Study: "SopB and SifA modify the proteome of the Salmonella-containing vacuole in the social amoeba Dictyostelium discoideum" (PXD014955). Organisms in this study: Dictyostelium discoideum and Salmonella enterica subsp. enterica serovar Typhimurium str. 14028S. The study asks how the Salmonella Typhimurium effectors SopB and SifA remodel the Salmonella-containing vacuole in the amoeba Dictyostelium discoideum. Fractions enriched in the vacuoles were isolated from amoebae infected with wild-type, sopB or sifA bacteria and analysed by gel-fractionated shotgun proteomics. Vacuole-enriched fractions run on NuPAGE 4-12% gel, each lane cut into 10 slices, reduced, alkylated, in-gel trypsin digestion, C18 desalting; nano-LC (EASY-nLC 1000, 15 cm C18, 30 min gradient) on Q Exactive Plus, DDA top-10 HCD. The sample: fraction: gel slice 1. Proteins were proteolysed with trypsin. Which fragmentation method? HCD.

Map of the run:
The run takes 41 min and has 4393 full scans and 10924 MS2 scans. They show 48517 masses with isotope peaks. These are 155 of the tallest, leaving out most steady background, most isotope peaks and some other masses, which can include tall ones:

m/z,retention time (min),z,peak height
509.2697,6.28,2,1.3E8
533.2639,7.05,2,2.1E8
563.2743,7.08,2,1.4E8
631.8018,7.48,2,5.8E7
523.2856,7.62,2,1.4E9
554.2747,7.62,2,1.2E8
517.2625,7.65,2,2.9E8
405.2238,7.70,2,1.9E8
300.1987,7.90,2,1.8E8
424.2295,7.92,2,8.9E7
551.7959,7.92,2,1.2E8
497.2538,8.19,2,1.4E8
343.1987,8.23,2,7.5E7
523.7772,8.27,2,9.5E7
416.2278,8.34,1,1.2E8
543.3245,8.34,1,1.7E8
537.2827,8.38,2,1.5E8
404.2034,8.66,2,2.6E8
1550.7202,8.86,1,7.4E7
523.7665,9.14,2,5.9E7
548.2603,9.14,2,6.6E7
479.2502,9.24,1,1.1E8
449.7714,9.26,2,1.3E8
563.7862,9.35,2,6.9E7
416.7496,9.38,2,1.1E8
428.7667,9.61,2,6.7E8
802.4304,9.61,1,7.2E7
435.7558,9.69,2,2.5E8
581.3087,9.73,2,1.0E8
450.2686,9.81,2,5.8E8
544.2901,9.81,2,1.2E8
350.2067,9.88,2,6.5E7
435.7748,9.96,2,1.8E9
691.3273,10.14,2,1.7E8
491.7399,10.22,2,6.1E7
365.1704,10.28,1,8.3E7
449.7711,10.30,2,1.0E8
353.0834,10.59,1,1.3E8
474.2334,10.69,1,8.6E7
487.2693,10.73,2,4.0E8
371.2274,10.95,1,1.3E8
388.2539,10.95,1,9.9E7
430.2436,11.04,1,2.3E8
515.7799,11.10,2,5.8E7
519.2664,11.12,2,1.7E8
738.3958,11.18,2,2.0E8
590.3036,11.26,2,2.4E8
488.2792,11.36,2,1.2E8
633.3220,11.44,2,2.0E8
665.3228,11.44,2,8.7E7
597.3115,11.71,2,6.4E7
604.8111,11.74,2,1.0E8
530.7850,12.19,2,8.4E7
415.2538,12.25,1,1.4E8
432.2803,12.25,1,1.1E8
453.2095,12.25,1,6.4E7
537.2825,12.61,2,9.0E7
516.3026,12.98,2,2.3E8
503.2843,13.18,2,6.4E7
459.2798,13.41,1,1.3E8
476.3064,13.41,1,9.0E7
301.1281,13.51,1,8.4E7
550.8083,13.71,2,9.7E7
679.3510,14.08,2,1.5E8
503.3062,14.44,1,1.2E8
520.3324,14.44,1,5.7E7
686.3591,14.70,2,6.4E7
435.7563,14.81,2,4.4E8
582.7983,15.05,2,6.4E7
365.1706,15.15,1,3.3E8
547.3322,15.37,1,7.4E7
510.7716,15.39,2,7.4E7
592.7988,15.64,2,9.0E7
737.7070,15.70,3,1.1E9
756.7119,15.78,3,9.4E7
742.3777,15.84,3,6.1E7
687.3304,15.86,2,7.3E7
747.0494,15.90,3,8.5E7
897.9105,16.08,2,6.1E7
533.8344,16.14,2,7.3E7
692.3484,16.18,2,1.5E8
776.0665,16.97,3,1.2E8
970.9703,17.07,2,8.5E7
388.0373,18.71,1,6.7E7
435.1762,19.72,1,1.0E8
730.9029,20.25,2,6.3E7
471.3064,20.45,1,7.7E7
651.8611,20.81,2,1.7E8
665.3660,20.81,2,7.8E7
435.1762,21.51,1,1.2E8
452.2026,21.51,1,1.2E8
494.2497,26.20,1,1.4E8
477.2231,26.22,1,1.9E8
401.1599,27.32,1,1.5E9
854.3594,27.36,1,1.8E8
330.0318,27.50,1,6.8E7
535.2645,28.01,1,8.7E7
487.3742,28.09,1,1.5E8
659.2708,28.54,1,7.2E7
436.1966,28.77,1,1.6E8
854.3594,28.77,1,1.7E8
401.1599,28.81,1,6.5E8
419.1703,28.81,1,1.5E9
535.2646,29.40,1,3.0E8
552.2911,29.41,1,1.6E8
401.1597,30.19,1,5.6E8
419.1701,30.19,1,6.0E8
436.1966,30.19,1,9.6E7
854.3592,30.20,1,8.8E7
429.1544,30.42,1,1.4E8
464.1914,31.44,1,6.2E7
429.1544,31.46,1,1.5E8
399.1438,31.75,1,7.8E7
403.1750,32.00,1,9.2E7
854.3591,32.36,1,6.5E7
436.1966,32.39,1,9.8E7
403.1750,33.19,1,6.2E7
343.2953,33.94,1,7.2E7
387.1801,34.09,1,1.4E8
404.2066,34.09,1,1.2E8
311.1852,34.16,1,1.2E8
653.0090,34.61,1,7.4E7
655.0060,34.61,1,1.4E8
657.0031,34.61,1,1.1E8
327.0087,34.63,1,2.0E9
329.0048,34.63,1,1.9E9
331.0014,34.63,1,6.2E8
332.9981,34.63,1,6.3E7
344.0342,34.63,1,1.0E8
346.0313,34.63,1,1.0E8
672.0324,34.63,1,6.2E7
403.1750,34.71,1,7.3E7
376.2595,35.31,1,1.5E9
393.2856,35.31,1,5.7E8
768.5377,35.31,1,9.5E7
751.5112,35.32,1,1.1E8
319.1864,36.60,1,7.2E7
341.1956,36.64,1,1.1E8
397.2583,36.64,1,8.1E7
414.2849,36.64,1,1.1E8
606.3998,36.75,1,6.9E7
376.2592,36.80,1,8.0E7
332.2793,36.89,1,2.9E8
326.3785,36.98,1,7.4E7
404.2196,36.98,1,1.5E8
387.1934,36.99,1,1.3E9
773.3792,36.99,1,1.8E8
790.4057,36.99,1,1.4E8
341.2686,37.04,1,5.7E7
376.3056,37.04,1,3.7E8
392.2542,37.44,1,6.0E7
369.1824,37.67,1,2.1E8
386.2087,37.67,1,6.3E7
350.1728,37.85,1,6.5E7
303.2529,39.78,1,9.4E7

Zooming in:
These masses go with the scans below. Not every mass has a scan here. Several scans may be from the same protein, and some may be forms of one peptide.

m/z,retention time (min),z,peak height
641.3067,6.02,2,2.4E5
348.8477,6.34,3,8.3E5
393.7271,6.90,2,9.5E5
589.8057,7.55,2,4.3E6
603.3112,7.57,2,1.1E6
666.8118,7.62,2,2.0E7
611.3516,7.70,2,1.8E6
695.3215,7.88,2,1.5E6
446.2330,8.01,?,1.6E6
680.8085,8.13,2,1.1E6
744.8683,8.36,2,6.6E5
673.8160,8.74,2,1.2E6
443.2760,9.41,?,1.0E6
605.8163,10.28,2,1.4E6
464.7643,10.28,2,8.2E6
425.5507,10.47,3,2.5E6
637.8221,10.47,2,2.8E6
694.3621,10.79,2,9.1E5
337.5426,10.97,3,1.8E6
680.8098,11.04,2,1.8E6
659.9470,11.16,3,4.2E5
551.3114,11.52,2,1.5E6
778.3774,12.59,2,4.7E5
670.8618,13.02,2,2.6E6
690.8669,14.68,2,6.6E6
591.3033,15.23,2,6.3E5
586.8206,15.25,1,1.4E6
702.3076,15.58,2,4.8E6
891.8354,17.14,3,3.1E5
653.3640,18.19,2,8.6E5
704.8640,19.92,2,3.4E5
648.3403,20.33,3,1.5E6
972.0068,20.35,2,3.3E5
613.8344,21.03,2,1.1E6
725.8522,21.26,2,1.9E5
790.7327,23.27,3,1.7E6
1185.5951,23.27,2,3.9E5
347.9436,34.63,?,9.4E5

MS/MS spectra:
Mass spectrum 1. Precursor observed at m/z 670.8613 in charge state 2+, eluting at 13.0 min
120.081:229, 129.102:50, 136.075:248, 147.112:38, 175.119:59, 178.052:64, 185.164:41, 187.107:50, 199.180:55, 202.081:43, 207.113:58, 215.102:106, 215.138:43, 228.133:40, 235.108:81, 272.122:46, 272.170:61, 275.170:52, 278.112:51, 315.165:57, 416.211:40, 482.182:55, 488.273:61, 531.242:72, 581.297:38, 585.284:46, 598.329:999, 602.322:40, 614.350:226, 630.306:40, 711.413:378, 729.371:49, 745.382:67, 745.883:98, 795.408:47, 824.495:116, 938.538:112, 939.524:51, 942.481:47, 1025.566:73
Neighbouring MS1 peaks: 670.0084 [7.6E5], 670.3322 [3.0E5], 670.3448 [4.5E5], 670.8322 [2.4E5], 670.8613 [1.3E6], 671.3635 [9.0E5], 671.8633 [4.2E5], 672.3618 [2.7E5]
Putative peptide: VDTSNLLPQTPR [almost certain]
Protein: Probable tetraspanin tspA (tspA, Q55CV5)
Identified fragments: 175.119 y1, 187.107 a2, 202.081 internal SN, 215.102 b2, 228.133 internal NL, 272.170 y2, 315.165 internal SNL, 416.211 internal TSNL, 581.297 y5-NH3, 598.329 y5, 630.306 b6, 711.413 y6, 824.495 y7, 938.538 y8, 1025.566 y9

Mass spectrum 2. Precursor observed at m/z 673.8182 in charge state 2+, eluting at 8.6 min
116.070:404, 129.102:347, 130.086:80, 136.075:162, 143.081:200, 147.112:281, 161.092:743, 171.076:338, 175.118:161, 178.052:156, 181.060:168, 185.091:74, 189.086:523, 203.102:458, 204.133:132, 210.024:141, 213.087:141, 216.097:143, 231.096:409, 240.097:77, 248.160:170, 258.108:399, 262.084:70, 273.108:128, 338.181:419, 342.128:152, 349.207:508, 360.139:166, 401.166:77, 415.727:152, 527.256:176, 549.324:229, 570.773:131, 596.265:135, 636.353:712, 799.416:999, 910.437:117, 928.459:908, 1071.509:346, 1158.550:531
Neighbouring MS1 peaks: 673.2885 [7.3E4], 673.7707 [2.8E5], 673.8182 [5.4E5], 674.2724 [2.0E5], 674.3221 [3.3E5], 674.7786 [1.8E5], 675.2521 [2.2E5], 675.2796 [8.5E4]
Putative peptide: TSSE(+14.02)EYSSITTK [highly likely]
Protein: GPR180/TMEM145 transmembrane domain-containing protein (DDB_G0291340, Q54EU0)
Identified fragments: 129.102 y1-H2O, 130.086 y1-NH3, 136.075 immonium Y, 147.112 y1, 161.092 a2, 171.076 b2-H2O, 185.091 internal TT-H2O, 189.086 b2, 203.102 internal TT, 213.087 internal SE(+14.02)-H2O, 231.096 internal SE(+14.02), 248.160 y2, 258.108 b3-H2O, 273.108 internal E(+14.02)E, 342.128 internal SE(+14.02)E-H2O, 349.207 y3, 360.139 internal SE(+14.02)E, 401.166 b4-H2O, 527.256 y9-H2O^2+, 549.324 y5, 570.773 y10-H2O^2+, 636.353 y6, 799.416 y7, 928.459 y8, 1071.509 y9, 1158.550 y10

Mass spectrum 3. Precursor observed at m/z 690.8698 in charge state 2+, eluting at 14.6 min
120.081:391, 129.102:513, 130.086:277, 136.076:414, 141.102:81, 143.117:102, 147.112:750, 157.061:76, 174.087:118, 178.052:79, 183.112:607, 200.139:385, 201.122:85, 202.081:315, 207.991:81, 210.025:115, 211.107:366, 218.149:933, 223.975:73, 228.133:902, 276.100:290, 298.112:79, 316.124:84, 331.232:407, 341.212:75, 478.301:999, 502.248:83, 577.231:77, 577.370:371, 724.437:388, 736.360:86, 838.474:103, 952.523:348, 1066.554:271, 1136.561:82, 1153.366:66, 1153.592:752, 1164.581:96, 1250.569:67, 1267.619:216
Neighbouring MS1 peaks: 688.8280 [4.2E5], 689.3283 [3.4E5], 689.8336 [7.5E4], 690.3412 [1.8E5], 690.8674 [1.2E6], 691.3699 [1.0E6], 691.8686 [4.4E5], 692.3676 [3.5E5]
Putative peptide: INSNNNFVFLAK [almost certain]
Protein: GPR180/TMEM145 transmembrane domain-containing protein (DDB_G0291340, Q54EU0)
Identified fragments: 120.081 immonium F, 129.102 y1-H2O, 130.086 y1-NH3, 147.112 y1, 174.087 internal NS-CO, 200.139 a2, 201.122 y2-NH3, 202.081 internal NS, 211.107 b2-NH3, 218.149 y2, 228.133 b2, 298.112 internal NSN-H2O, 316.124 internal NSN, 331.232 y3, 478.301 y4, 577.370 y5, 724.437 y6, 838.474 y7, 952.523 y8, 1066.554 y9, 1136.561 y10-NH3, 1153.592 y10

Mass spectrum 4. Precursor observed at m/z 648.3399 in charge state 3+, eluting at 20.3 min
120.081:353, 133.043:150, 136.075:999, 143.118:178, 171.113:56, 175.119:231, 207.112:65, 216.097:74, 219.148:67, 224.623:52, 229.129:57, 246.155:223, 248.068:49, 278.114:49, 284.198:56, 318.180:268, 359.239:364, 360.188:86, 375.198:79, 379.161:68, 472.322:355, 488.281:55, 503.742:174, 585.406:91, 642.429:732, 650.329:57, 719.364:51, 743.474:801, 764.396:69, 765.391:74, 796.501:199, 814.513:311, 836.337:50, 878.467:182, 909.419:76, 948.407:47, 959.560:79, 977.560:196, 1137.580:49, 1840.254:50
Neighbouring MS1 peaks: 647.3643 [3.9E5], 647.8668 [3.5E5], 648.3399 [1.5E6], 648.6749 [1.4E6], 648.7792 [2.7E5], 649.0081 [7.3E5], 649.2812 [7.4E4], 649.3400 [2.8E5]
Putative peptide: VGLTNYASC(+57.02)YATGLLLAR [almost certain]
Protein: Large ribosomal subunit protein uL18 (rpl5, Q54XX3)
Identified fragments: 133.043 immonium C(cam), 136.075 immonium Y, 143.118 internal GL-CO, 171.113 internal GL, 175.119 y1, 216.097 internal TN, 229.129 y2-NH3, 246.155 y2, 248.068 internal SC(+57.02), 278.114 internal NY, 284.198 internal GLL, 359.239 y3, 379.161 internal TNY, 472.322 y4, 585.406 y5, 642.429 y6, 719.364 b7, 743.474 y7, 796.501 y8-H2O, 814.513 y8, 959.560 y9-H2O

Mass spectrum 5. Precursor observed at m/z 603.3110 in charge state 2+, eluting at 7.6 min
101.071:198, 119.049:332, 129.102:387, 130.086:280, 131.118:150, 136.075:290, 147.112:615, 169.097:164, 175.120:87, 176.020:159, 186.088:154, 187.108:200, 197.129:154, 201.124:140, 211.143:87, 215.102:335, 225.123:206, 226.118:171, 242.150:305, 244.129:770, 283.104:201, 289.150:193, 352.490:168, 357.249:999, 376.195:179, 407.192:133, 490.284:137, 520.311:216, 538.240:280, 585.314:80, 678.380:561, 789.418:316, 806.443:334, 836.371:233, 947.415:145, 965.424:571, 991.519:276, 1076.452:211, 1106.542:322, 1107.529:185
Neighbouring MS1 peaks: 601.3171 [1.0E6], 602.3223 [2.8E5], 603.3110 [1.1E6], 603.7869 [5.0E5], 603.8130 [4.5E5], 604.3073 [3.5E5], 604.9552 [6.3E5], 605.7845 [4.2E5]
Putative peptide: VS(+27.99)GQQGTYPIK [more likely than not]; or (+27.99)-VSGQQGTYPIK [less likely]
Protein: Protein transport protein Sec61 subunit alpha (sec61a, Q54XK2)
Identified fragments (top candidate): 101.071 immonium Q, 129.102 y1-H2O, 130.086 y1-NH3, 136.075 immonium Y, 147.112 y1, 186.088 internal GQ, 187.108 a2, 211.143 internal PI, 215.102 b2, 244.129 a3, 357.249 y3, 520.311 y4, 678.380 y6, 789.418 y7-NH3, 806.443 y7, 991.519 y9, 1106.542 y10

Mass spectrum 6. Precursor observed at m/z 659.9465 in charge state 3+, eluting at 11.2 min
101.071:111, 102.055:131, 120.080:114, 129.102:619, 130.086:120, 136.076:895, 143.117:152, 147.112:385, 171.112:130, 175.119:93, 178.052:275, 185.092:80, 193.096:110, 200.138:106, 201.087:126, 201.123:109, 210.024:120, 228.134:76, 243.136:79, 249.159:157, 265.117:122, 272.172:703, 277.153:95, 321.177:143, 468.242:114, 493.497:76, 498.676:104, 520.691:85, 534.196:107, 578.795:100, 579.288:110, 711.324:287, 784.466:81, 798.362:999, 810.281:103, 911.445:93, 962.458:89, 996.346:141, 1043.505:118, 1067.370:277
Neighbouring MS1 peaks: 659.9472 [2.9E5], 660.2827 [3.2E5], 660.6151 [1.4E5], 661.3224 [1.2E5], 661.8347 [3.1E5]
Putative peptide: YEGHYC(+57.02)GEALSDQFSSK [almost certain]
Protein: Probable tetraspanin tspA (tspA, Q55CV5)
Identified fragments: 101.071 immonium Q, 102.055 immonium E, 120.080 immonium F, 129.102 y1-H2O, 130.086 y1-NH3, 136.076 immonium Y, 147.112 y1, 201.087 internal EA, 201.123 internal LS, 265.117 a2, 321.177 y3, 468.242 y4, 498.676 b8^2+, 534.196 b9^2+, 711.324 y6, 798.362 y7, 810.281 b6, 911.445 y8, 996.346 b8, 1067.370 b9

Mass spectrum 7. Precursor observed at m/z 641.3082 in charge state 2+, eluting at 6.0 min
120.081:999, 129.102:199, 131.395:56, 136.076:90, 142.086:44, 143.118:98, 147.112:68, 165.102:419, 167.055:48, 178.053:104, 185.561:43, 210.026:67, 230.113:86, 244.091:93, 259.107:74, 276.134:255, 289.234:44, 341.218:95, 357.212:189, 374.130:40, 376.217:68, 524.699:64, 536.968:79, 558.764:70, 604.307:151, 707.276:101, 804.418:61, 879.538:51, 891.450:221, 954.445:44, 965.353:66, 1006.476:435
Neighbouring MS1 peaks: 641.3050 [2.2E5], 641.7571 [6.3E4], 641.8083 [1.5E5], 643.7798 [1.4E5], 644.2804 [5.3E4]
Putative peptide: FQDSSINNTQK [almost certain]
Protein: P2X receptor E (p2xE, Q54JH4)
Identified fragments: 120.081 immonium F, 129.102 y1-H2O, 147.112 y1, 230.113 internal TQ, 244.091 internal QD, 259.107 b2-NH3, 276.134 b2, 374.130 b3-NH3, 376.217 y3, 558.764 y10-H2O^2+, 604.307 y5, 804.418 y7, 891.450 y8, 1006.476 y9

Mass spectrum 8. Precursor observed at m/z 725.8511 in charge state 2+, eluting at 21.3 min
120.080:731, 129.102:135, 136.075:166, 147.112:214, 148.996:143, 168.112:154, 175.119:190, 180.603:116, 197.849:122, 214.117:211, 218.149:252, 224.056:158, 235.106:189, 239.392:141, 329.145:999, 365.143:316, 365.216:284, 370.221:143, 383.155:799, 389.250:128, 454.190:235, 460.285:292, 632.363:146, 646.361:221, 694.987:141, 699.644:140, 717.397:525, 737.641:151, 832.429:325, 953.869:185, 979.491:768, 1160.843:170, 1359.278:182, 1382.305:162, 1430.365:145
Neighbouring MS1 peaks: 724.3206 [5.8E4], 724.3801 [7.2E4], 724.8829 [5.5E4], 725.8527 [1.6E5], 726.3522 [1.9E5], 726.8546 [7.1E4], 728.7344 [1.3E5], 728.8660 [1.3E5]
Putative peptide: (-17.03)-QSTTAFDAWATLR [almost certain]
Protein: Uncharacterized protein (DDB_G0267570, Q55GP7)
Identified fragments: 120.080 immonium F, 175.119 y1, 383.155 b4-H2O, 389.250 y3, 454.190 b5-H2O, 460.285 y4, 646.361 y5, 717.397 y6, 832.429 y7, 979.491 y8

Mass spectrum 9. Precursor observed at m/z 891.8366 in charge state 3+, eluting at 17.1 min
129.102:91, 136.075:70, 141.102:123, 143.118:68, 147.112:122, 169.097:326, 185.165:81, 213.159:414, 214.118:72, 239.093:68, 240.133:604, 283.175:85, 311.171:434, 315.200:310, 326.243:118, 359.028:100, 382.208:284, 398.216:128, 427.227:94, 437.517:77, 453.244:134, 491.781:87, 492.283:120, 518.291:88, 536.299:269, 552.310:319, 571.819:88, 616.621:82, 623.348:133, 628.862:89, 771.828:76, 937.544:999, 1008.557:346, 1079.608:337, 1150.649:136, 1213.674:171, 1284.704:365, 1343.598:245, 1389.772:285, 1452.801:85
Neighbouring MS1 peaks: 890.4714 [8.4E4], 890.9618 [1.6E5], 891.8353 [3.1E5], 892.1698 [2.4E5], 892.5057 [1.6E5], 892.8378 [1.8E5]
Putative peptide: KVDSILSVSAAAAAPAAAAAPVAAAAAAPAK [highly likely]
Protein: 60S acidic ribosomal protein P1 beta (rplp1B, Q54JK3)
Identified fragments: 129.102 y1-H2O, 141.102 internal AP-CO, 147.112 y1, 169.097 internal AP, 214.118 internal AAA, 240.133 internal AAP, 311.171 internal AAAP, 315.200 y3, 382.208 internal PAAAA, 453.244 internal PAAAAA, 491.781 b10-H2O^2+, 536.299 b11^2+, 571.819 b12^2+, 937.544 y11, 1008.557 y12, 1079.608 y13, 1150.649 y14, 1213.674 b13, 1284.704 b14, 1389.772 y17, 1452.801 b16

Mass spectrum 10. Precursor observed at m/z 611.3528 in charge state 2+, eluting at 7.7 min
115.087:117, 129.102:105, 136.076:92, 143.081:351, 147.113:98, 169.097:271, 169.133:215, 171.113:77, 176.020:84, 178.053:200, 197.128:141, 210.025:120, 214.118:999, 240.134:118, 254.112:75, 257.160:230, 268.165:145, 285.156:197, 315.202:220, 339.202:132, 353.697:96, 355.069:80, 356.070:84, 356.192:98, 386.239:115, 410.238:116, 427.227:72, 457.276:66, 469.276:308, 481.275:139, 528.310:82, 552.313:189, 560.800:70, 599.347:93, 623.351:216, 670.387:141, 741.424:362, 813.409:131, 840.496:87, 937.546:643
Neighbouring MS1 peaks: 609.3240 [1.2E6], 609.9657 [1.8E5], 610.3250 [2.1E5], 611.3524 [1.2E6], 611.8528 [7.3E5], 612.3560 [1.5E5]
Relative to scan 9, the neutral mass is about 1451.80 Da lighter. The peaks in common include scan 9's y1, y3 and y11.
Putative peptide: AAAAPVAAAAAAPAK [almost certain]
Protein: 60S acidic ribosomal protein P1 beta (rplp1B, Q54JK3)
Identified fragments: 115.087 a2, 129.102 y1-H2O, 143.081 b2, 147.113 y1, 169.097 internal AP, 169.133 internal PV-CO, 171.113 internal VA, 197.128 internal PV, 214.118 b3, 240.134 internal AAP, 257.160 a4, 268.165 internal APV, 285.156 b4, 315.202 y3, 339.202 internal AAPV, 386.239 y4, 410.238 internal PVAAA, 457.276 y5, 469.276 y11^2+, 481.275 b6, 528.310 y6, 552.313 b7, 599.347 y7, 623.351 b8, 670.387 y8, 741.424 y9, 840.496 y10, 937.546 y11

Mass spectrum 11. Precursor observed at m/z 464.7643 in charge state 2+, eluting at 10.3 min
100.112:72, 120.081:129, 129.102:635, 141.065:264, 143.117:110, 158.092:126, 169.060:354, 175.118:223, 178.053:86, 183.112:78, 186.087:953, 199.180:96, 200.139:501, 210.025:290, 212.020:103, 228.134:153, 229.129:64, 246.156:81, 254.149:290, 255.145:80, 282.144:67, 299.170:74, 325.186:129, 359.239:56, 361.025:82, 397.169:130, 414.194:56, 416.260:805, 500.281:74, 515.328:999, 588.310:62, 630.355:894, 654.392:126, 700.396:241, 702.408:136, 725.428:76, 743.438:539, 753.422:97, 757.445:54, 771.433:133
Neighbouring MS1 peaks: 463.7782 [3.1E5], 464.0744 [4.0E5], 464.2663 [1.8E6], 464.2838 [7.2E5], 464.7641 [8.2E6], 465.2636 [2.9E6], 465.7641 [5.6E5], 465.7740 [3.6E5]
Putative peptide: ANLDVGLAR [almost certain]
Protein: Large ribosomal subunit protein uL18 (rpl5, Q54XX3)
Identified fragments: 158.092 a2, 169.060 b2-NH3, 175.118 y1, 186.087 b2, 200.139 internal NL-CO, 228.134 internal NL, 229.129 y2-NH3, 246.156 y2, 282.144 b3-NH3, 299.170 b3, 359.239 y3, 397.169 b4-NH3, 414.194 b4, 416.260 y4, 515.328 y5, 630.355 y6, 725.428 y7-H2O, 743.438 y7

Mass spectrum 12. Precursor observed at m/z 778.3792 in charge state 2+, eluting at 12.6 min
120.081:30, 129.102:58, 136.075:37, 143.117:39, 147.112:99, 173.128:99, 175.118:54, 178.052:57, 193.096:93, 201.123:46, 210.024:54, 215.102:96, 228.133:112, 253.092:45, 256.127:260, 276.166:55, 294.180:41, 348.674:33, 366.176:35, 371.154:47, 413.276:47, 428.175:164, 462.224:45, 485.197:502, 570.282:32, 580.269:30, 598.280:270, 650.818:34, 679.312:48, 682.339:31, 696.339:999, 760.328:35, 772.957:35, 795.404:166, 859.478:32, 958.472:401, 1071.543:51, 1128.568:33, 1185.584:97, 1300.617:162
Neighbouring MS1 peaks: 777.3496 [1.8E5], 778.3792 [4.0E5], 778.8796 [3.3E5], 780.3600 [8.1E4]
Putative peptide: (+27.99)-GAVDGGIYVPHGETR [highly likely]
Protein: Large ribosomal subunit protein uL18 (rpl5, Q54XX3)
Identified fragments: 136.075 immonium Y, 175.118 y1, 215.102 internal VD, 228.133 a3, 256.127 b3, 276.166 y2, 371.154 b4, 428.175 b5, 462.224 y4, 485.197 b6, 570.282 a7, 580.269 b7-H2O, 598.280 b7, 650.818 y12^2+, 679.312 y6-NH3, 696.339 y6, 795.404 y7, 958.472 y8, 1071.543 y9, 1128.568 y10, 1185.584 y11, 1300.617 y12

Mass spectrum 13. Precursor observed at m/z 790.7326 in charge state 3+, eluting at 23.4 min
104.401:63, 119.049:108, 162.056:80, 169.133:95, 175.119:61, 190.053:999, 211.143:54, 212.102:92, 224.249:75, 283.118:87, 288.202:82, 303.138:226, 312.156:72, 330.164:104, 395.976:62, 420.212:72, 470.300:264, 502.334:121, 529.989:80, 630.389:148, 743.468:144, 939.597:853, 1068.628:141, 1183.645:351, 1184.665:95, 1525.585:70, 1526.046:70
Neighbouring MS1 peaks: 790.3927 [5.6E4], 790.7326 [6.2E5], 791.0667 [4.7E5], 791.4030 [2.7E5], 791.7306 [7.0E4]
Putative peptide: (+42.01)-M(+15.99)IESENPNTLDEPVIQTILR [almost certain]
Protein: Protein YIPF6 homolog (yipf6, Q54RZ2)
Identified fragments: 162.056 a1, 175.119 y1, 190.053 b1, 212.102 internal NP, 288.202 y2, 303.138 b2, 312.156 internal IES-H2O, 330.164 internal IES, 470.300 y8^2+, 502.334 y4, 630.389 y5, 743.468 y6, 939.597 y8, 1068.628 y9, 1183.645 y10

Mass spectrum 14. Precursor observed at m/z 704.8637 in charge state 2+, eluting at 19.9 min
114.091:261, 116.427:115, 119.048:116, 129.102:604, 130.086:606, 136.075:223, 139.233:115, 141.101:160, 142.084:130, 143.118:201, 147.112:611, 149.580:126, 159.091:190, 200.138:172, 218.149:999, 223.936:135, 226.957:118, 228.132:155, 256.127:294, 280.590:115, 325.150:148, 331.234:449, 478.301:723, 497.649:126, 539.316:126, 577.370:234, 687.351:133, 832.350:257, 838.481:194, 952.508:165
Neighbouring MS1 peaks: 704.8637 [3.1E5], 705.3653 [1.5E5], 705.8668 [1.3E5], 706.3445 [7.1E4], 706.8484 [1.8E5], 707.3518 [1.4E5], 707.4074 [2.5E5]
Compared with scan 3, the neutral mass is about 27.99 Da heavier. Recurring here: that scan's y1, y2, y3, y4, y5, y7 and y8. Moved by the same mass: scan 3's b2 to 256.127.
Putative peptide: (+27.99)-INSNNNFVFLAK [highly likely]
Protein: GPR180/TMEM145 transmembrane domain-containing protein (DDB_G0291340, Q54EU0)
Identified fragments: 114.091 a1, 129.102 y1-H2O, 130.086 y1-NH3, 142.084 b1, 147.112 y1, 200.138 y2-H2O, 218.149 y2, 228.132 a2, 256.127 b2, 325.150 b3-H2O, 331.234 y3, 478.301 y4, 577.370 y5, 832.350 b7, 838.481 y7, 952.508 y8

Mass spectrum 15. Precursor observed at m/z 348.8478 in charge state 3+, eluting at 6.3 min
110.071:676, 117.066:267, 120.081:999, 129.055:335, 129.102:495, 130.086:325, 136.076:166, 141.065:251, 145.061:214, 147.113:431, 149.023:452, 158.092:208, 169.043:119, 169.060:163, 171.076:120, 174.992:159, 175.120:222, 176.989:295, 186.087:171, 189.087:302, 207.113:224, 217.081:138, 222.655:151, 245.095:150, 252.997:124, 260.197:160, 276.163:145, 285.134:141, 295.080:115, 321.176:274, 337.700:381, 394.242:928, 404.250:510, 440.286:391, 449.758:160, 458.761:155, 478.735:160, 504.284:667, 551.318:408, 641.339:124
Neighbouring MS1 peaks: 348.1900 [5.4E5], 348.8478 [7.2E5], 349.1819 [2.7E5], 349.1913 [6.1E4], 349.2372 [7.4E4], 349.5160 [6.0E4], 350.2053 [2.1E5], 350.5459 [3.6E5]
Putative peptide: ANAFHPM(+15.99)IK [highly likely]
Protein: GPR180/TMEM145 transmembrane domain-containing protein (DDB_G0291340, Q54EU0)
Identified fragments: 110.071 immonium H, 120.081 immonium F, 129.102 y1-H2O, 130.086 y1-NH3, 147.113 y1, 158.092 a2, 169.060 b2-NH3, 186.087 b2, 260.197 y2, 321.176 y5^2+, 440.286 y4-CH4SO, 478.735 y8-NH3^2+, 504.284 y4, 641.339 y5

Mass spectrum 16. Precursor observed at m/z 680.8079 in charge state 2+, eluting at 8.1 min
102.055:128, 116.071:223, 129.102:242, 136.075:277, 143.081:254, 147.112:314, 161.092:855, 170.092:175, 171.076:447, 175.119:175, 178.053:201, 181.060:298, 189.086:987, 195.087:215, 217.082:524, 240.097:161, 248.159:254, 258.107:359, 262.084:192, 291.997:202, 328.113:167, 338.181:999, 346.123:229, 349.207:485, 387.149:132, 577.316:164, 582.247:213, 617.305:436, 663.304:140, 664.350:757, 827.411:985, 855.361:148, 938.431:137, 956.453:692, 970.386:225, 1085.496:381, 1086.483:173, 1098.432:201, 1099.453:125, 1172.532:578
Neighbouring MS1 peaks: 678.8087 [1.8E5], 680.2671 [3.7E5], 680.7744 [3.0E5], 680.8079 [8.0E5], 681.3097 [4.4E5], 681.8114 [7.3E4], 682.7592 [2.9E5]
Compared with scan 2, the neutral mass is about 13.98 Da heavier. The peaks in common include that scan's b2, y1, y2 and y3. Moved by the same mass: scan 2's y9 to 1085.496, y10 to 1172.532.
Putative peptide: TSSEEYSS(+27.99)ITTK [highly likely]
Protein: GPR180/TMEM145 transmembrane domain-containing protein (DDB_G0291340, Q54EU0)
Identified fragments: 102.055 immonium E, 129.102 y1-H2O, 136.075 immonium Y, 147.112 y1, 161.092 a2, 171.076 b2-H2O, 189.086 b2, 217.082 internal SE, 248.159 y2, 258.107 b3-H2O, 328.113 internal SEE-H2O, 346.123 internal SEE, 349.207 y3, 387.149 b4-H2O, 577.316 y5, 664.350 y6, 827.411 y7, 956.453 y8, 1085.496 y9, 1172.532 y10

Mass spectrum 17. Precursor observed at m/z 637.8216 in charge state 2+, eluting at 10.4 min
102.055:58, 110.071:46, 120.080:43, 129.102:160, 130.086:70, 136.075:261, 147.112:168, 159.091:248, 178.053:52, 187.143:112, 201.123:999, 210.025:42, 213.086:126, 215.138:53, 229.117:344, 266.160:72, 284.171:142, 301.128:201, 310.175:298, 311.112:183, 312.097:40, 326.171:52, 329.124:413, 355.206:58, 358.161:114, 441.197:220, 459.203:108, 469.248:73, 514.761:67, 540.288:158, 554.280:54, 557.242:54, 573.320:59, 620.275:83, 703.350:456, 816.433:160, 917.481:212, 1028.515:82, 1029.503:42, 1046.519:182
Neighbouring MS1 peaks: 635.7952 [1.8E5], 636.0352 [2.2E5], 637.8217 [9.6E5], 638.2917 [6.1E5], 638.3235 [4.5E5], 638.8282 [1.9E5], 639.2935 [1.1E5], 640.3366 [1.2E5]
Putative peptide: DIETIYANAHK [almost certain]
Protein: Large ribosomal subunit protein uL18 (rpl5, Q54XX3)
Identified fragments: 102.055 immonium E, 110.071 immonium H, 129.102 y1-H2O, 130.086 y1-NH3, 136.075 immonium Y, 147.112 y1, 187.143 internal TI-CO, 201.123 a2, 215.138 internal TI, 229.117 b2, 266.160 y2-H2O, 284.171 y2, 355.206 y3, 358.161 b3, 441.197 b4-H2O, 459.203 b4, 469.248 y4, 514.761 y9-H2O^2+, 540.288 y5, 554.280 b5-H2O, 703.350 y6, 816.433 y7, 917.481 y8, 1028.515 y9-H2O, 1029.503 y9-NH3, 1046.519 y9

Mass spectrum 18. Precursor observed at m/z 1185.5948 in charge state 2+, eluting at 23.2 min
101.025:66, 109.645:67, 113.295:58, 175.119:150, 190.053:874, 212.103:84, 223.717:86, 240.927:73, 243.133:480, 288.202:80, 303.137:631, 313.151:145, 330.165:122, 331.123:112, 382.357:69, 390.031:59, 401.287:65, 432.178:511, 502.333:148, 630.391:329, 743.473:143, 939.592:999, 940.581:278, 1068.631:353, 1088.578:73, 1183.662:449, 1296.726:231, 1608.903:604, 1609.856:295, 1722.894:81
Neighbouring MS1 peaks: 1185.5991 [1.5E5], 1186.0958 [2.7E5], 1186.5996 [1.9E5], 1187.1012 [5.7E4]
Same neutral mass as scan 13, at another charge and at about the same time. Shared peaks include that scan's y1, y2, y4, y5, y6, y8, y9 and y10.
Putative peptide: (+42.01)-M(+15.99)IESENPNTLDEPVIQTILR [almost certain]
Protein: Protein YIPF6 homolog (yipf6, Q54RZ2)
Identified fragments: 175.119 y1, 190.053 b1, 212.103 internal NP, 243.133 internal IE, 288.202 y2, 303.137 b2, 313.151 internal PNT, 330.165 internal IES, 331.123 internal SEN, 401.287 y3, 432.178 b3, 502.333 y4, 630.391 y5, 743.473 y6, 939.592 y8, 1068.631 y9, 1183.662 y10, 1608.903 y14

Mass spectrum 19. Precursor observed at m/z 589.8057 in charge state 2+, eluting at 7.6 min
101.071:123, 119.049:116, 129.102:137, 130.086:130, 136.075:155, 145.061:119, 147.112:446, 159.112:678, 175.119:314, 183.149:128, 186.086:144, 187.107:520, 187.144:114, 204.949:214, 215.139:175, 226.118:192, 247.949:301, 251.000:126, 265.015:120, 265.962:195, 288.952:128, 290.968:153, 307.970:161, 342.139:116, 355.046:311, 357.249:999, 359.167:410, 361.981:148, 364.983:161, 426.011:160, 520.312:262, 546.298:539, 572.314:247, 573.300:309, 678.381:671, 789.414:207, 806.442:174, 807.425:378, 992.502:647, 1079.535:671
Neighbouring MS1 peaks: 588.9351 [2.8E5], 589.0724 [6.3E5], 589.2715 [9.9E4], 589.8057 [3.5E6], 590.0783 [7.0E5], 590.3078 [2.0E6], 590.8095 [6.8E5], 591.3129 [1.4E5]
Putative peptide: VSGQQ(+0.98)GTYPIK [about even]; or VSGQ(+0.98)QGTYPIK [about even]
Protein: Protein transport protein Sec61 subunit alpha (sec61a, Q54XK2)
Identified fragments (top candidate): 101.071 immonium Q, 129.102 y1-H2O, 130.086 y1-NH3, 136.075 immonium Y, 145.061 internal SG, 147.112 y1, 159.112 a2, 186.086 internal GQ, 187.107 b2, 226.118 b3-H2O, 357.249 y3, 520.312 y4, 678.381 y6, 789.414 y7-H2O, 807.425 y7, 992.502 y9, 1079.535 y10

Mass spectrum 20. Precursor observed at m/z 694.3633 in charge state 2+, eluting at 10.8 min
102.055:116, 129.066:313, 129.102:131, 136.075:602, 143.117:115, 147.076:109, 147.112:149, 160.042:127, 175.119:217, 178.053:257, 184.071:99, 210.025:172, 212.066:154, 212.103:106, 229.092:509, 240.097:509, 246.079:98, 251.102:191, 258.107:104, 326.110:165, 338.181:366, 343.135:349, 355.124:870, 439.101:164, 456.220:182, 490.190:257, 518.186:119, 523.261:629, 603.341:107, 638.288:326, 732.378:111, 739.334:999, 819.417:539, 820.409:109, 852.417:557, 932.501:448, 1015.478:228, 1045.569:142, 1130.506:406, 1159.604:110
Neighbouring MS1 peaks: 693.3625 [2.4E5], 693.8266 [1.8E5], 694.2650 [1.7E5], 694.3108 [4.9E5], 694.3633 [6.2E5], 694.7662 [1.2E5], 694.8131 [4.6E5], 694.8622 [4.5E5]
Putative peptide: NNNLLSENTQLK [almost certain]
Protein: EF-hand domain-containing protein (DDB_G0270902, Q55DH9)
Identified fragments: 102.055 immonium E, 129.102 y1-H2O, 147.112 y1, 212.066 b2-NH3, 229.092 b2, 326.110 b3-NH3, 343.135 b3, 456.220 b4, 603.341 y5, 819.417 y7, 932.501 y8

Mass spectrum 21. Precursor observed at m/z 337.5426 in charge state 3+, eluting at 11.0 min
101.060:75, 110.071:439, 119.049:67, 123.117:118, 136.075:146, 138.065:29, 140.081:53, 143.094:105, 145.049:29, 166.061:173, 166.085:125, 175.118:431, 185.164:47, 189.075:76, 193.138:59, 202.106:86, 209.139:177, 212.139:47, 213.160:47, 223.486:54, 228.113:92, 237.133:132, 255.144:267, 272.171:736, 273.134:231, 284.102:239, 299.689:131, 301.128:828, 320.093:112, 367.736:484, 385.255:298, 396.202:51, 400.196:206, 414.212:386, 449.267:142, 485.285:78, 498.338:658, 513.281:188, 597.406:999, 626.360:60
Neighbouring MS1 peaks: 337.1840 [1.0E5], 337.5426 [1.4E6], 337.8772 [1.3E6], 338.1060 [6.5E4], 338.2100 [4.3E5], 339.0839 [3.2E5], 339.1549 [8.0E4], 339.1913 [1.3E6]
Putative peptide: LYHVILPR [almost certain]
Protein: Protein YIPF6 homolog (yipf6, Q54RZ2)
Identified fragments: 110.071 immonium H, 136.075 immonium Y, 175.118 y1, 185.164 internal VI-CO, 209.139 internal HV-CO, 213.160 internal VI, 237.133 internal HV, 255.144 y2-NH3, 272.171 y2, 273.134 internal YH-CO, 301.128 internal YH, 367.736 y6^2+, 385.255 y3, 396.202 b3-H2O, 400.196 internal YHV, 414.212 b3, 449.267 y7^2+, 485.285 a4, 498.338 y4, 513.281 b4, 597.406 y5, 626.360 b5

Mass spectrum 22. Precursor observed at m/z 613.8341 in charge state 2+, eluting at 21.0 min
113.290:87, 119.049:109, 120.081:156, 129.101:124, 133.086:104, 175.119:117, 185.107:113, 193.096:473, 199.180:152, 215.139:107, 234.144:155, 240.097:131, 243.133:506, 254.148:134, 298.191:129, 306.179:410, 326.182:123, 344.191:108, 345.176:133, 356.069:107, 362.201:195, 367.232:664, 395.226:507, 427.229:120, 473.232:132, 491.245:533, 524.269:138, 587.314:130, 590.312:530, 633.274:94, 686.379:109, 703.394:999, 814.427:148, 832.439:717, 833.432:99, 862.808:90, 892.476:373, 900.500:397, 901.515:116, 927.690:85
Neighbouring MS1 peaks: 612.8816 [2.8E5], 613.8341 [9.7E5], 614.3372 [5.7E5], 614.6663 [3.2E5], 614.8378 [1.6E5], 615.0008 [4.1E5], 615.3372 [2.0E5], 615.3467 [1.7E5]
Putative peptide: (-17.03)-QGLIELVEQSK [almost certain]
Protein: EF-hand domain-containing protein (DDB_G0270902, Q55DH9)
Identified fragments: 129.101 y1-H2O, 215.139 internal IE-CO, 234.144 y2, 243.133 internal IE, 254.148 a3, 344.191 y3-H2O, 345.176 y3-NH3, 362.201 y3, 367.232 a4, 395.226 b4, 473.232 y4-H2O, 491.245 y4, 524.269 b5, 590.312 y5, 703.394 y6, 814.427 y7-H2O, 832.439 y7

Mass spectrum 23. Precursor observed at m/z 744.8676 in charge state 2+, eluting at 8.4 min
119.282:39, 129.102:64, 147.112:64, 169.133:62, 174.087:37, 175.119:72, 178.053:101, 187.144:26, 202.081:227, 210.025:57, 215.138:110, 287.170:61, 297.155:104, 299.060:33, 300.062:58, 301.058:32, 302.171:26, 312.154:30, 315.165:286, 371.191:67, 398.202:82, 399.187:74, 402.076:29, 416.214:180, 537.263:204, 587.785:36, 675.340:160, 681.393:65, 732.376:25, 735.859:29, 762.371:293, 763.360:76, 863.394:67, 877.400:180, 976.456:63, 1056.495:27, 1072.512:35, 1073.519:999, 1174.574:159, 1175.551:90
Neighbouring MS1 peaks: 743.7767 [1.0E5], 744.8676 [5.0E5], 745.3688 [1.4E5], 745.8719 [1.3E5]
Putative peptide: NSLTPVDSPSTSQR [almost certain]
Protein: EF-hand domain-containing protein (DDB_G0270902, Q55DH9)
Identified fragments: 174.087 a2, 175.119 y1, 187.144 internal LT-CO, 202.081 b2, 215.138 internal LT, 287.170 a3, 297.155 b3-H2O, 302.171 internal SLT, 312.154 internal PVD, 315.165 b3, 398.202 b4-H2O, 399.187 b4-NH3, 416.214 b4, 537.263 y10^2+, 587.785 y11^2+, 675.340 y6, 735.859 precursor-H2O^2+, 762.371 y7, 877.400 y8, 1056.495 y10-NH3, 1073.519 y10, 1174.574 y11

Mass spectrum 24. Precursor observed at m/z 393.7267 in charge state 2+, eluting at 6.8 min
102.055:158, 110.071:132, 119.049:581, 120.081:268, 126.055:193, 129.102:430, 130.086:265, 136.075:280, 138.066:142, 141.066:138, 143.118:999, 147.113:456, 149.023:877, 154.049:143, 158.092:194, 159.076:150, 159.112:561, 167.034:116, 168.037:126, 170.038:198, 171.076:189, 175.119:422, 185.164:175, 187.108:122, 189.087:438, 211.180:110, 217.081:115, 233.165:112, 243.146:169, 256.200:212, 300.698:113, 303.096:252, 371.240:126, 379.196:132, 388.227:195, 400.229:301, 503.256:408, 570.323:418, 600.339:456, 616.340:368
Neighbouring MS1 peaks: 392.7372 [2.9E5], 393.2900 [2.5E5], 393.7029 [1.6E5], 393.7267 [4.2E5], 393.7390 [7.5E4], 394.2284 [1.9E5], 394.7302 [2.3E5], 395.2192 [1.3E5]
Putative peptide: LGIDNVR [about even]; or IGIDNVR [about even]
Protein: Phenylalanine--tRNA ligase alpha subunit (phesA, Q54KS8), if the peptide is right
Identified fragments (top candidate): 143.118 a2, 158.092 y1-NH3, 175.119 y1, 256.200 a3, 388.227 y3, 503.256 y4, 616.340 y5

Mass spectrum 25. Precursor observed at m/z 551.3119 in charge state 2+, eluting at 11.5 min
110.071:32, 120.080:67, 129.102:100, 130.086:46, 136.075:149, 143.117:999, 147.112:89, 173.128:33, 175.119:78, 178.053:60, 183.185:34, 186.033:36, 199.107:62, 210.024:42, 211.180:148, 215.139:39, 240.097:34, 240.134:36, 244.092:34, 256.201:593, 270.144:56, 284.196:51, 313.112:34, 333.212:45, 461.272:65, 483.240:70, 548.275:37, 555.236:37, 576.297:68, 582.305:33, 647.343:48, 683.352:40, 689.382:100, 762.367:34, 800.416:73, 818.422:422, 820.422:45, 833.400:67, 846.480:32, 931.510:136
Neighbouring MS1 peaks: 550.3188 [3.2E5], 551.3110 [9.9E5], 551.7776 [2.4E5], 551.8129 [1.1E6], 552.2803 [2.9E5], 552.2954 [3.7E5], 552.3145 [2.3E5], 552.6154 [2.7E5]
Putative peptide: (+57.02)-LIEIDQSVK [highly likely]
Protein: Protein transport protein Sec61 subunit alpha (sec61a, Q54XK2)
Identified fragments: 129.102 y1-H2O, 130.086 y1-NH3, 143.117 a1, 147.112 y1, 244.092 internal DQ, 256.201 a2, 284.196 b2, 333.212 y3, 461.272 y4, 576.297 y5, 689.382 y6, 800.416 y7-H2O, 818.422 y7, 931.510 y8

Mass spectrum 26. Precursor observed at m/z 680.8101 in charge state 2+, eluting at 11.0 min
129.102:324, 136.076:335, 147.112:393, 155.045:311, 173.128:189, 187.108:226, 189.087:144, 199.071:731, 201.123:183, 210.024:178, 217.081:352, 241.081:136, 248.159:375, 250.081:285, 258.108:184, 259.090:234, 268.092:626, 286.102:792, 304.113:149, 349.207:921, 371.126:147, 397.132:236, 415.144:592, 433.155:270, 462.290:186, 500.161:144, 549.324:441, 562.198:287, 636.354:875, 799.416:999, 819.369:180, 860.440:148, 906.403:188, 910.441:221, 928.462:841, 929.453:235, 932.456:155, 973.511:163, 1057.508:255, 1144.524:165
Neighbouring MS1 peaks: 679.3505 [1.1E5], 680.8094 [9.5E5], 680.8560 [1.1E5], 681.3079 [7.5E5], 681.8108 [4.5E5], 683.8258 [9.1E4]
Same precursor as scan 16, but 3 min later. A modification may sit on another residue here, which would move the fragments between the two sites. The peaks in common include scan 16's y1, y2 and y3.
Putative peptide: (+27.99)-TSSEEYSSITTK [highly likely]
Protein: GPR180/TMEM145 transmembrane domain-containing protein (DDB_G0291340, Q54EU0)
Identified fragments: 129.102 y1-H2O, 136.076 immonium Y, 147.112 y1, 173.128 internal SI-CO, 189.087 a2, 199.071 b2-H2O, 201.123 internal SI, 217.081 b2, 241.081 internal EE-H2O, 248.159 y2, 259.090 internal EE, 286.102 b3-H2O, 304.113 b3, 349.207 y3, 415.144 b4-H2O, 433.155 b4, 462.290 y4, 549.324 y5, 562.198 b5, 636.354 y6, 799.416 y7, 910.441 y8-H2O, 928.462 y8, 1057.508 y9, 1144.524 y10

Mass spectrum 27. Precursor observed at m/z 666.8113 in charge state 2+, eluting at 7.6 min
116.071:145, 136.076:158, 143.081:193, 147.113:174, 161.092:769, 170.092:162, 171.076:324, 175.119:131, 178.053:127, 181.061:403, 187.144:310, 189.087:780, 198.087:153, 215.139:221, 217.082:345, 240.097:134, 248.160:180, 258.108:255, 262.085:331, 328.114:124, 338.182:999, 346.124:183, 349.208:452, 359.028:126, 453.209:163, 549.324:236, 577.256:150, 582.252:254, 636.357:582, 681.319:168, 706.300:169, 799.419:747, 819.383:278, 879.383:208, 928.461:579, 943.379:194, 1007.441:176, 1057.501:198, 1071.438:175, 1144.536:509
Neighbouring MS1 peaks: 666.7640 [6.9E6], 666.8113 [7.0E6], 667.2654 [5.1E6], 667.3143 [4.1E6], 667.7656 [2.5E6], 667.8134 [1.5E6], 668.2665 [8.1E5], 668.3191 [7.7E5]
Relative to scan 2, this peptide measures about 14.01 Da lighter. Recurring here: scan 2's b2, y1, y2, y3, y5, y6, y7 and y8. Shifted by that mass: that scan's y9 to 1057.501, y10 to 1144.536.
Putative peptide: TSSEEYSSITTK [almost certain]
Protein: GPR180/TMEM145 transmembrane domain-containing protein (DDB_G0291340, Q54EU0)
Identified fragments: 136.076 immonium Y, 147.113 y1, 161.092 a2, 171.076 b2-H2O, 187.144 internal IT-CO, 189.087 b2, 215.139 internal IT, 217.082 internal SE, 248.160 y2, 258.108 b3-H2O, 328.114 internal SEE-H2O, 346.124 internal SEE, 349.208 y3, 549.324 y5, 636.357 y6, 799.419 y7, 928.461 y8, 1057.501 y9, 1144.536 y10

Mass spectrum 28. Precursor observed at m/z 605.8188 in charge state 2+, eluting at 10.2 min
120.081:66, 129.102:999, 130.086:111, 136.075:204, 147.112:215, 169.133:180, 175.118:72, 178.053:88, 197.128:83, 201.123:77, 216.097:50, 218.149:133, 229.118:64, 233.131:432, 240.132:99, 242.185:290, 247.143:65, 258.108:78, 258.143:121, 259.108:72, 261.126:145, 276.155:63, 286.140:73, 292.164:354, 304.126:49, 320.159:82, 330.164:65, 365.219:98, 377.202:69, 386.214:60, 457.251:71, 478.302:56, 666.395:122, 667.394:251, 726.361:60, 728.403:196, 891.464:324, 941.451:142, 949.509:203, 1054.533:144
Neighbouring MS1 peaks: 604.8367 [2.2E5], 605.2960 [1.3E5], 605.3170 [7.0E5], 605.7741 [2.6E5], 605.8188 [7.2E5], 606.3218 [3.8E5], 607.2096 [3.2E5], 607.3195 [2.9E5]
Putative peptide: M(+15.99)LSQQQIFAK at M+1 [almost certain]
Protein: EF-hand domain-containing protein (DDB_G0270902, Q55DH9)
Identified fragments: 120.081 immonium F, 129.102 y1-H2O, 130.086 y1-NH3, 147.112 y1, 197.128 b2-CH4SO, 201.123 y2-NH3, 218.149 y2, 233.131 a2, 261.126 b2, 320.159 a3, 365.219 y3, 478.302 y4, 949.509 y8

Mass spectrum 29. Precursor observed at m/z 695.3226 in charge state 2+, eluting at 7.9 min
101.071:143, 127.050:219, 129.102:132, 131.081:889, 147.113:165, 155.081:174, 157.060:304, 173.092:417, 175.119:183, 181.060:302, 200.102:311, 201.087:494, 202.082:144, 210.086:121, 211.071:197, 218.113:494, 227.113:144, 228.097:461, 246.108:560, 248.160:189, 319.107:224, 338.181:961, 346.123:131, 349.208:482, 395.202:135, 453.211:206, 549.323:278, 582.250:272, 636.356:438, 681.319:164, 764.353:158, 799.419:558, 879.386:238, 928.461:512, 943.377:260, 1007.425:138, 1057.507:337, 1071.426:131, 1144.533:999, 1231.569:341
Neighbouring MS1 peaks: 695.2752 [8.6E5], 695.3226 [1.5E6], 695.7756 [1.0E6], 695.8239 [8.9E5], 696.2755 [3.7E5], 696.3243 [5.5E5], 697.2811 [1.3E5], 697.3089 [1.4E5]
Compared with scan 27, the neutral mass is about 57.02 Da heavier. Shared peaks include that scan's y2, y3, y5, y6, y7, y8, y9 and y10. Shifted by that mass: that scan's b2 to 246.108.
Putative peptide: (+57.02)-TSSEEYSSITTK [more likely than not]
Protein: GPR180/TMEM145 transmembrane domain-containing protein (DDB_G0291340, Q54EU0), if the peptide is right
Identified fragments: 129.102 y1-H2O, 131.081 a1, 147.113 y1, 218.113 a2, 228.097 b2-H2O, 246.108 b2, 248.160 y2, 346.123 internal SEE, 349.208 y3, 549.323 y5, 636.356 y6, 799.419 y7, 928.461 y8, 1057.507 y9, 1144.533 y10, 1231.569 y11

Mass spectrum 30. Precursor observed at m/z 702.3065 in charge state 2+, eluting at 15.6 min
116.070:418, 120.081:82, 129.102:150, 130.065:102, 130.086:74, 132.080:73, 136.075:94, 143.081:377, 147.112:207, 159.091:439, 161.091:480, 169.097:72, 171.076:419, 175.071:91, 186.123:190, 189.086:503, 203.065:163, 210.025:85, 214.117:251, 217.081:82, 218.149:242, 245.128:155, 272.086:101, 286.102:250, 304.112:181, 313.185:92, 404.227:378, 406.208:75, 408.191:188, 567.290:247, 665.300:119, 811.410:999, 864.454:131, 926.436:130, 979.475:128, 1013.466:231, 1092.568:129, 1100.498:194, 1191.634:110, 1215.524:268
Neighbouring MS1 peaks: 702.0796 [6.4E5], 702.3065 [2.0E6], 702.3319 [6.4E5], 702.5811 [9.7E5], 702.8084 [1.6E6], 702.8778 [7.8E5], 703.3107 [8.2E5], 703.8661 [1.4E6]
Putative peptide: STDSSDPFYWAK [almost certain]
Protein: Protein transport protein Sec61 subunit alpha (sec61a, Q54XK2)
Identified fragments: 120.081 immonium F, 129.102 y1-H2O, 130.086 y1-NH3, 136.075 immonium Y, 147.112 y1, 159.091 immonium W, 161.091 a2, 171.076 b2-H2O, 175.071 internal SS, 189.086 b2, 203.065 internal DS, 217.081 internal TD, 218.149 y2, 245.128 internal PF, 286.102 b3-H2O, 304.112 b3, 404.227 y3, 406.208 y6^2+, 408.191 internal PFY, 567.290 y4, 665.300 internal PFYWA, 811.410 y6, 926.436 y7, 1013.466 y8, 1100.498 y9, 1215.524 y10

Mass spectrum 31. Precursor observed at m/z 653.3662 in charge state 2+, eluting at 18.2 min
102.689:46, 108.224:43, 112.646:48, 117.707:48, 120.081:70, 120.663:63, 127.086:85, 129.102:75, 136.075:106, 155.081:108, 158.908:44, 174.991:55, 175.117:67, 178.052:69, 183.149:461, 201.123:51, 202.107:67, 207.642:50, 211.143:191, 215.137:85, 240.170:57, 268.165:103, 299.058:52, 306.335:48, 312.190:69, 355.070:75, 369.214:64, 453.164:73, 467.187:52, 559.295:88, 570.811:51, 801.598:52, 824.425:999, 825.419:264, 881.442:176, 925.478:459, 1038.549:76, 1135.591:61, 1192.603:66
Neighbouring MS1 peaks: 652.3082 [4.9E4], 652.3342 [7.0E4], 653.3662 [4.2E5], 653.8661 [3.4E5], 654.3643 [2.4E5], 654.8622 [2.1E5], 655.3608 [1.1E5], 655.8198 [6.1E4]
Putative peptide: no peptide assigned

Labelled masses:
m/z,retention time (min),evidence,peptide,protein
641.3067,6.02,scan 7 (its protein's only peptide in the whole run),FQDSSINNTQK,p2xE (rests on one peptide)
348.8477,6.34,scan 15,ANAFHPM(+15.99)IK,GPR180/TMEM145 transmembrane domain-containing protein (Q54EU0)
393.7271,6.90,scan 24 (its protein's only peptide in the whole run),LGIDNVR (only a guess),"phesA, if the peptide is right (rests on one peptide)"
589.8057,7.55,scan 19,VSGQQ(+0.98)GTYPIK (site uncertain),sec61a
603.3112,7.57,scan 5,VS(+27.99)GQQGTYPIK (site uncertain),sec61a
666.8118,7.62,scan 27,TSSEEYSSITTK,GPR180/TMEM145 transmembrane domain-containing protein (Q54EU0)
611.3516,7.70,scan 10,AAAAPVAAAAAAPAK,rplp1B
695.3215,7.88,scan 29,(+57.02)-TSSEEYSSITTK (uncertain),"GPR180/TMEM145 transmembrane domain-containing protein (Q54EU0), if the peptide is right"
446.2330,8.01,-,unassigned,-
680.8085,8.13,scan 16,TSSEEYSS(+27.99)ITTK,GPR180/TMEM145 transmembrane domain-containing protein (Q54EU0)
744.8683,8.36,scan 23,NSLTPVDSPSTSQR,EF-hand domain-containing protein (Q55DH9)
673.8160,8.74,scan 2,TSSE(+14.02)EYSSITTK,GPR180/TMEM145 transmembrane domain-containing protein (Q54EU0)
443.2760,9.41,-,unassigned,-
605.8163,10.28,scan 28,M(+15.99)LSQQQIFAK at M+1,EF-hand domain-containing protein (Q55DH9)
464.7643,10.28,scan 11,ANLDVGLAR,rpl5
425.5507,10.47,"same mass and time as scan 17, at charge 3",DIETIYANAHK,rpl5
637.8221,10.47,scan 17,DIETIYANAHK,rpl5
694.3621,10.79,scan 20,NNNLLSENTQLK,EF-hand domain-containing protein (Q55DH9)
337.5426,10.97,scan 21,LYHVILPR,yipf6
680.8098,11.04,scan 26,(+27.99)-TSSEEYSSITTK,GPR180/TMEM145 transmembrane domain-containing protein (Q54EU0)
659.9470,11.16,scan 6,YEGHYC(+57.02)GEALSDQFSSK,tspA
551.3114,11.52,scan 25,(+57.02)-LIEIDQSVK,sec61a
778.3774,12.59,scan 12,(+27.99)-GAVDGGIYVPHGETR,rpl5
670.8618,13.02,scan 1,VDTSNLLPQTPR,tspA
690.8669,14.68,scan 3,INSNNNFVFLAK,GPR180/TMEM145 transmembrane domain-containing protein (Q54EU0)
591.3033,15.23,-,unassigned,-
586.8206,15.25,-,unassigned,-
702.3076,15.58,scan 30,STDSSDPFYWAK,sec61a
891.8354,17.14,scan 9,KVDSILSVSAAAAAPAAAAAPVAAAAAAPAK,rplp1B
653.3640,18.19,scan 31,unassigned,-
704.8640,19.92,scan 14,(+27.99)-INSNNNFVFLAK,GPR180/TMEM145 transmembrane domain-containing protein (Q54EU0)
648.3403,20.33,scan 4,VGLTNYASC(+57.02)YATGLLLAR,rpl5
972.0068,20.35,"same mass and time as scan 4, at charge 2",VGLTNYASC(+57.02)YATGLLLAR,rpl5
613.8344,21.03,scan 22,(-17.03)-QGLIELVEQSK,EF-hand domain-containing protein (Q55DH9)
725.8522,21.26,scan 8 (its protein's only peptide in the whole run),(-17.03)-QSTTAFDAWATLR,Uncharacterized protein (Q55GP7) (rests on one peptide)
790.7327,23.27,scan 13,(+42.01)-M(+15.99)IESENPNTLDEPVIQTILR,yipf6
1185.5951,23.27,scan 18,(+42.01)-M(+15.99)IESENPNTLDEPVIQTILR,yipf6
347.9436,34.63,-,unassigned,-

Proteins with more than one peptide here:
- Scans 1 and 6: 2 peptides of Probable tetraspanin tspA (tspA, Q55CV5). These scans cover residues 2-13 and 178-194 of its 235 residues.
- Scans 2, 3, 14, 15, 16, 26 and 27: 3 peptides of GPR180/TMEM145 transmembrane domain-containing protein (DDB_G0291340, Q54EU0). These scans cover residues 30-41, 186-194 and 403-414 of its 420 residues. Scan 29 may belong here too.
- Scans 4, 11, 12 and 17: 4 peptides of Large ribosomal subunit protein uL18 (rpl5, Q54XX3). These scans cover residues 90-107, 144-152, 165-179 and 235-245 of its 292 residues.
- Scans 5, 19, 25 and 30: 3 peptides of Protein transport protein Sec61 subunit alpha (sec61a, Q54XK2). These scans cover residues 55-66, 99-107 and 273-283 of its 475 residues.
- Scans 9 and 10: 2 peptides of 60S acidic ribosomal protein P1 beta (rplp1B, Q54JK3). These scans cover residues 50-80 of its 100 residues.
- Scans 13, 18 and 21: 2 peptides of Protein YIPF6 homolog (yipf6, Q54RZ2). These scans cover residues 1-20 and 29-36 of its 182 residues.
- Scans 20, 22, 23 and 28: 4 peptides of EF-hand domain-containing protein (DDB_G0270902, Q55DH9). These scans cover residues 723-733, 919-928 and 965-990 of its 1209 residues.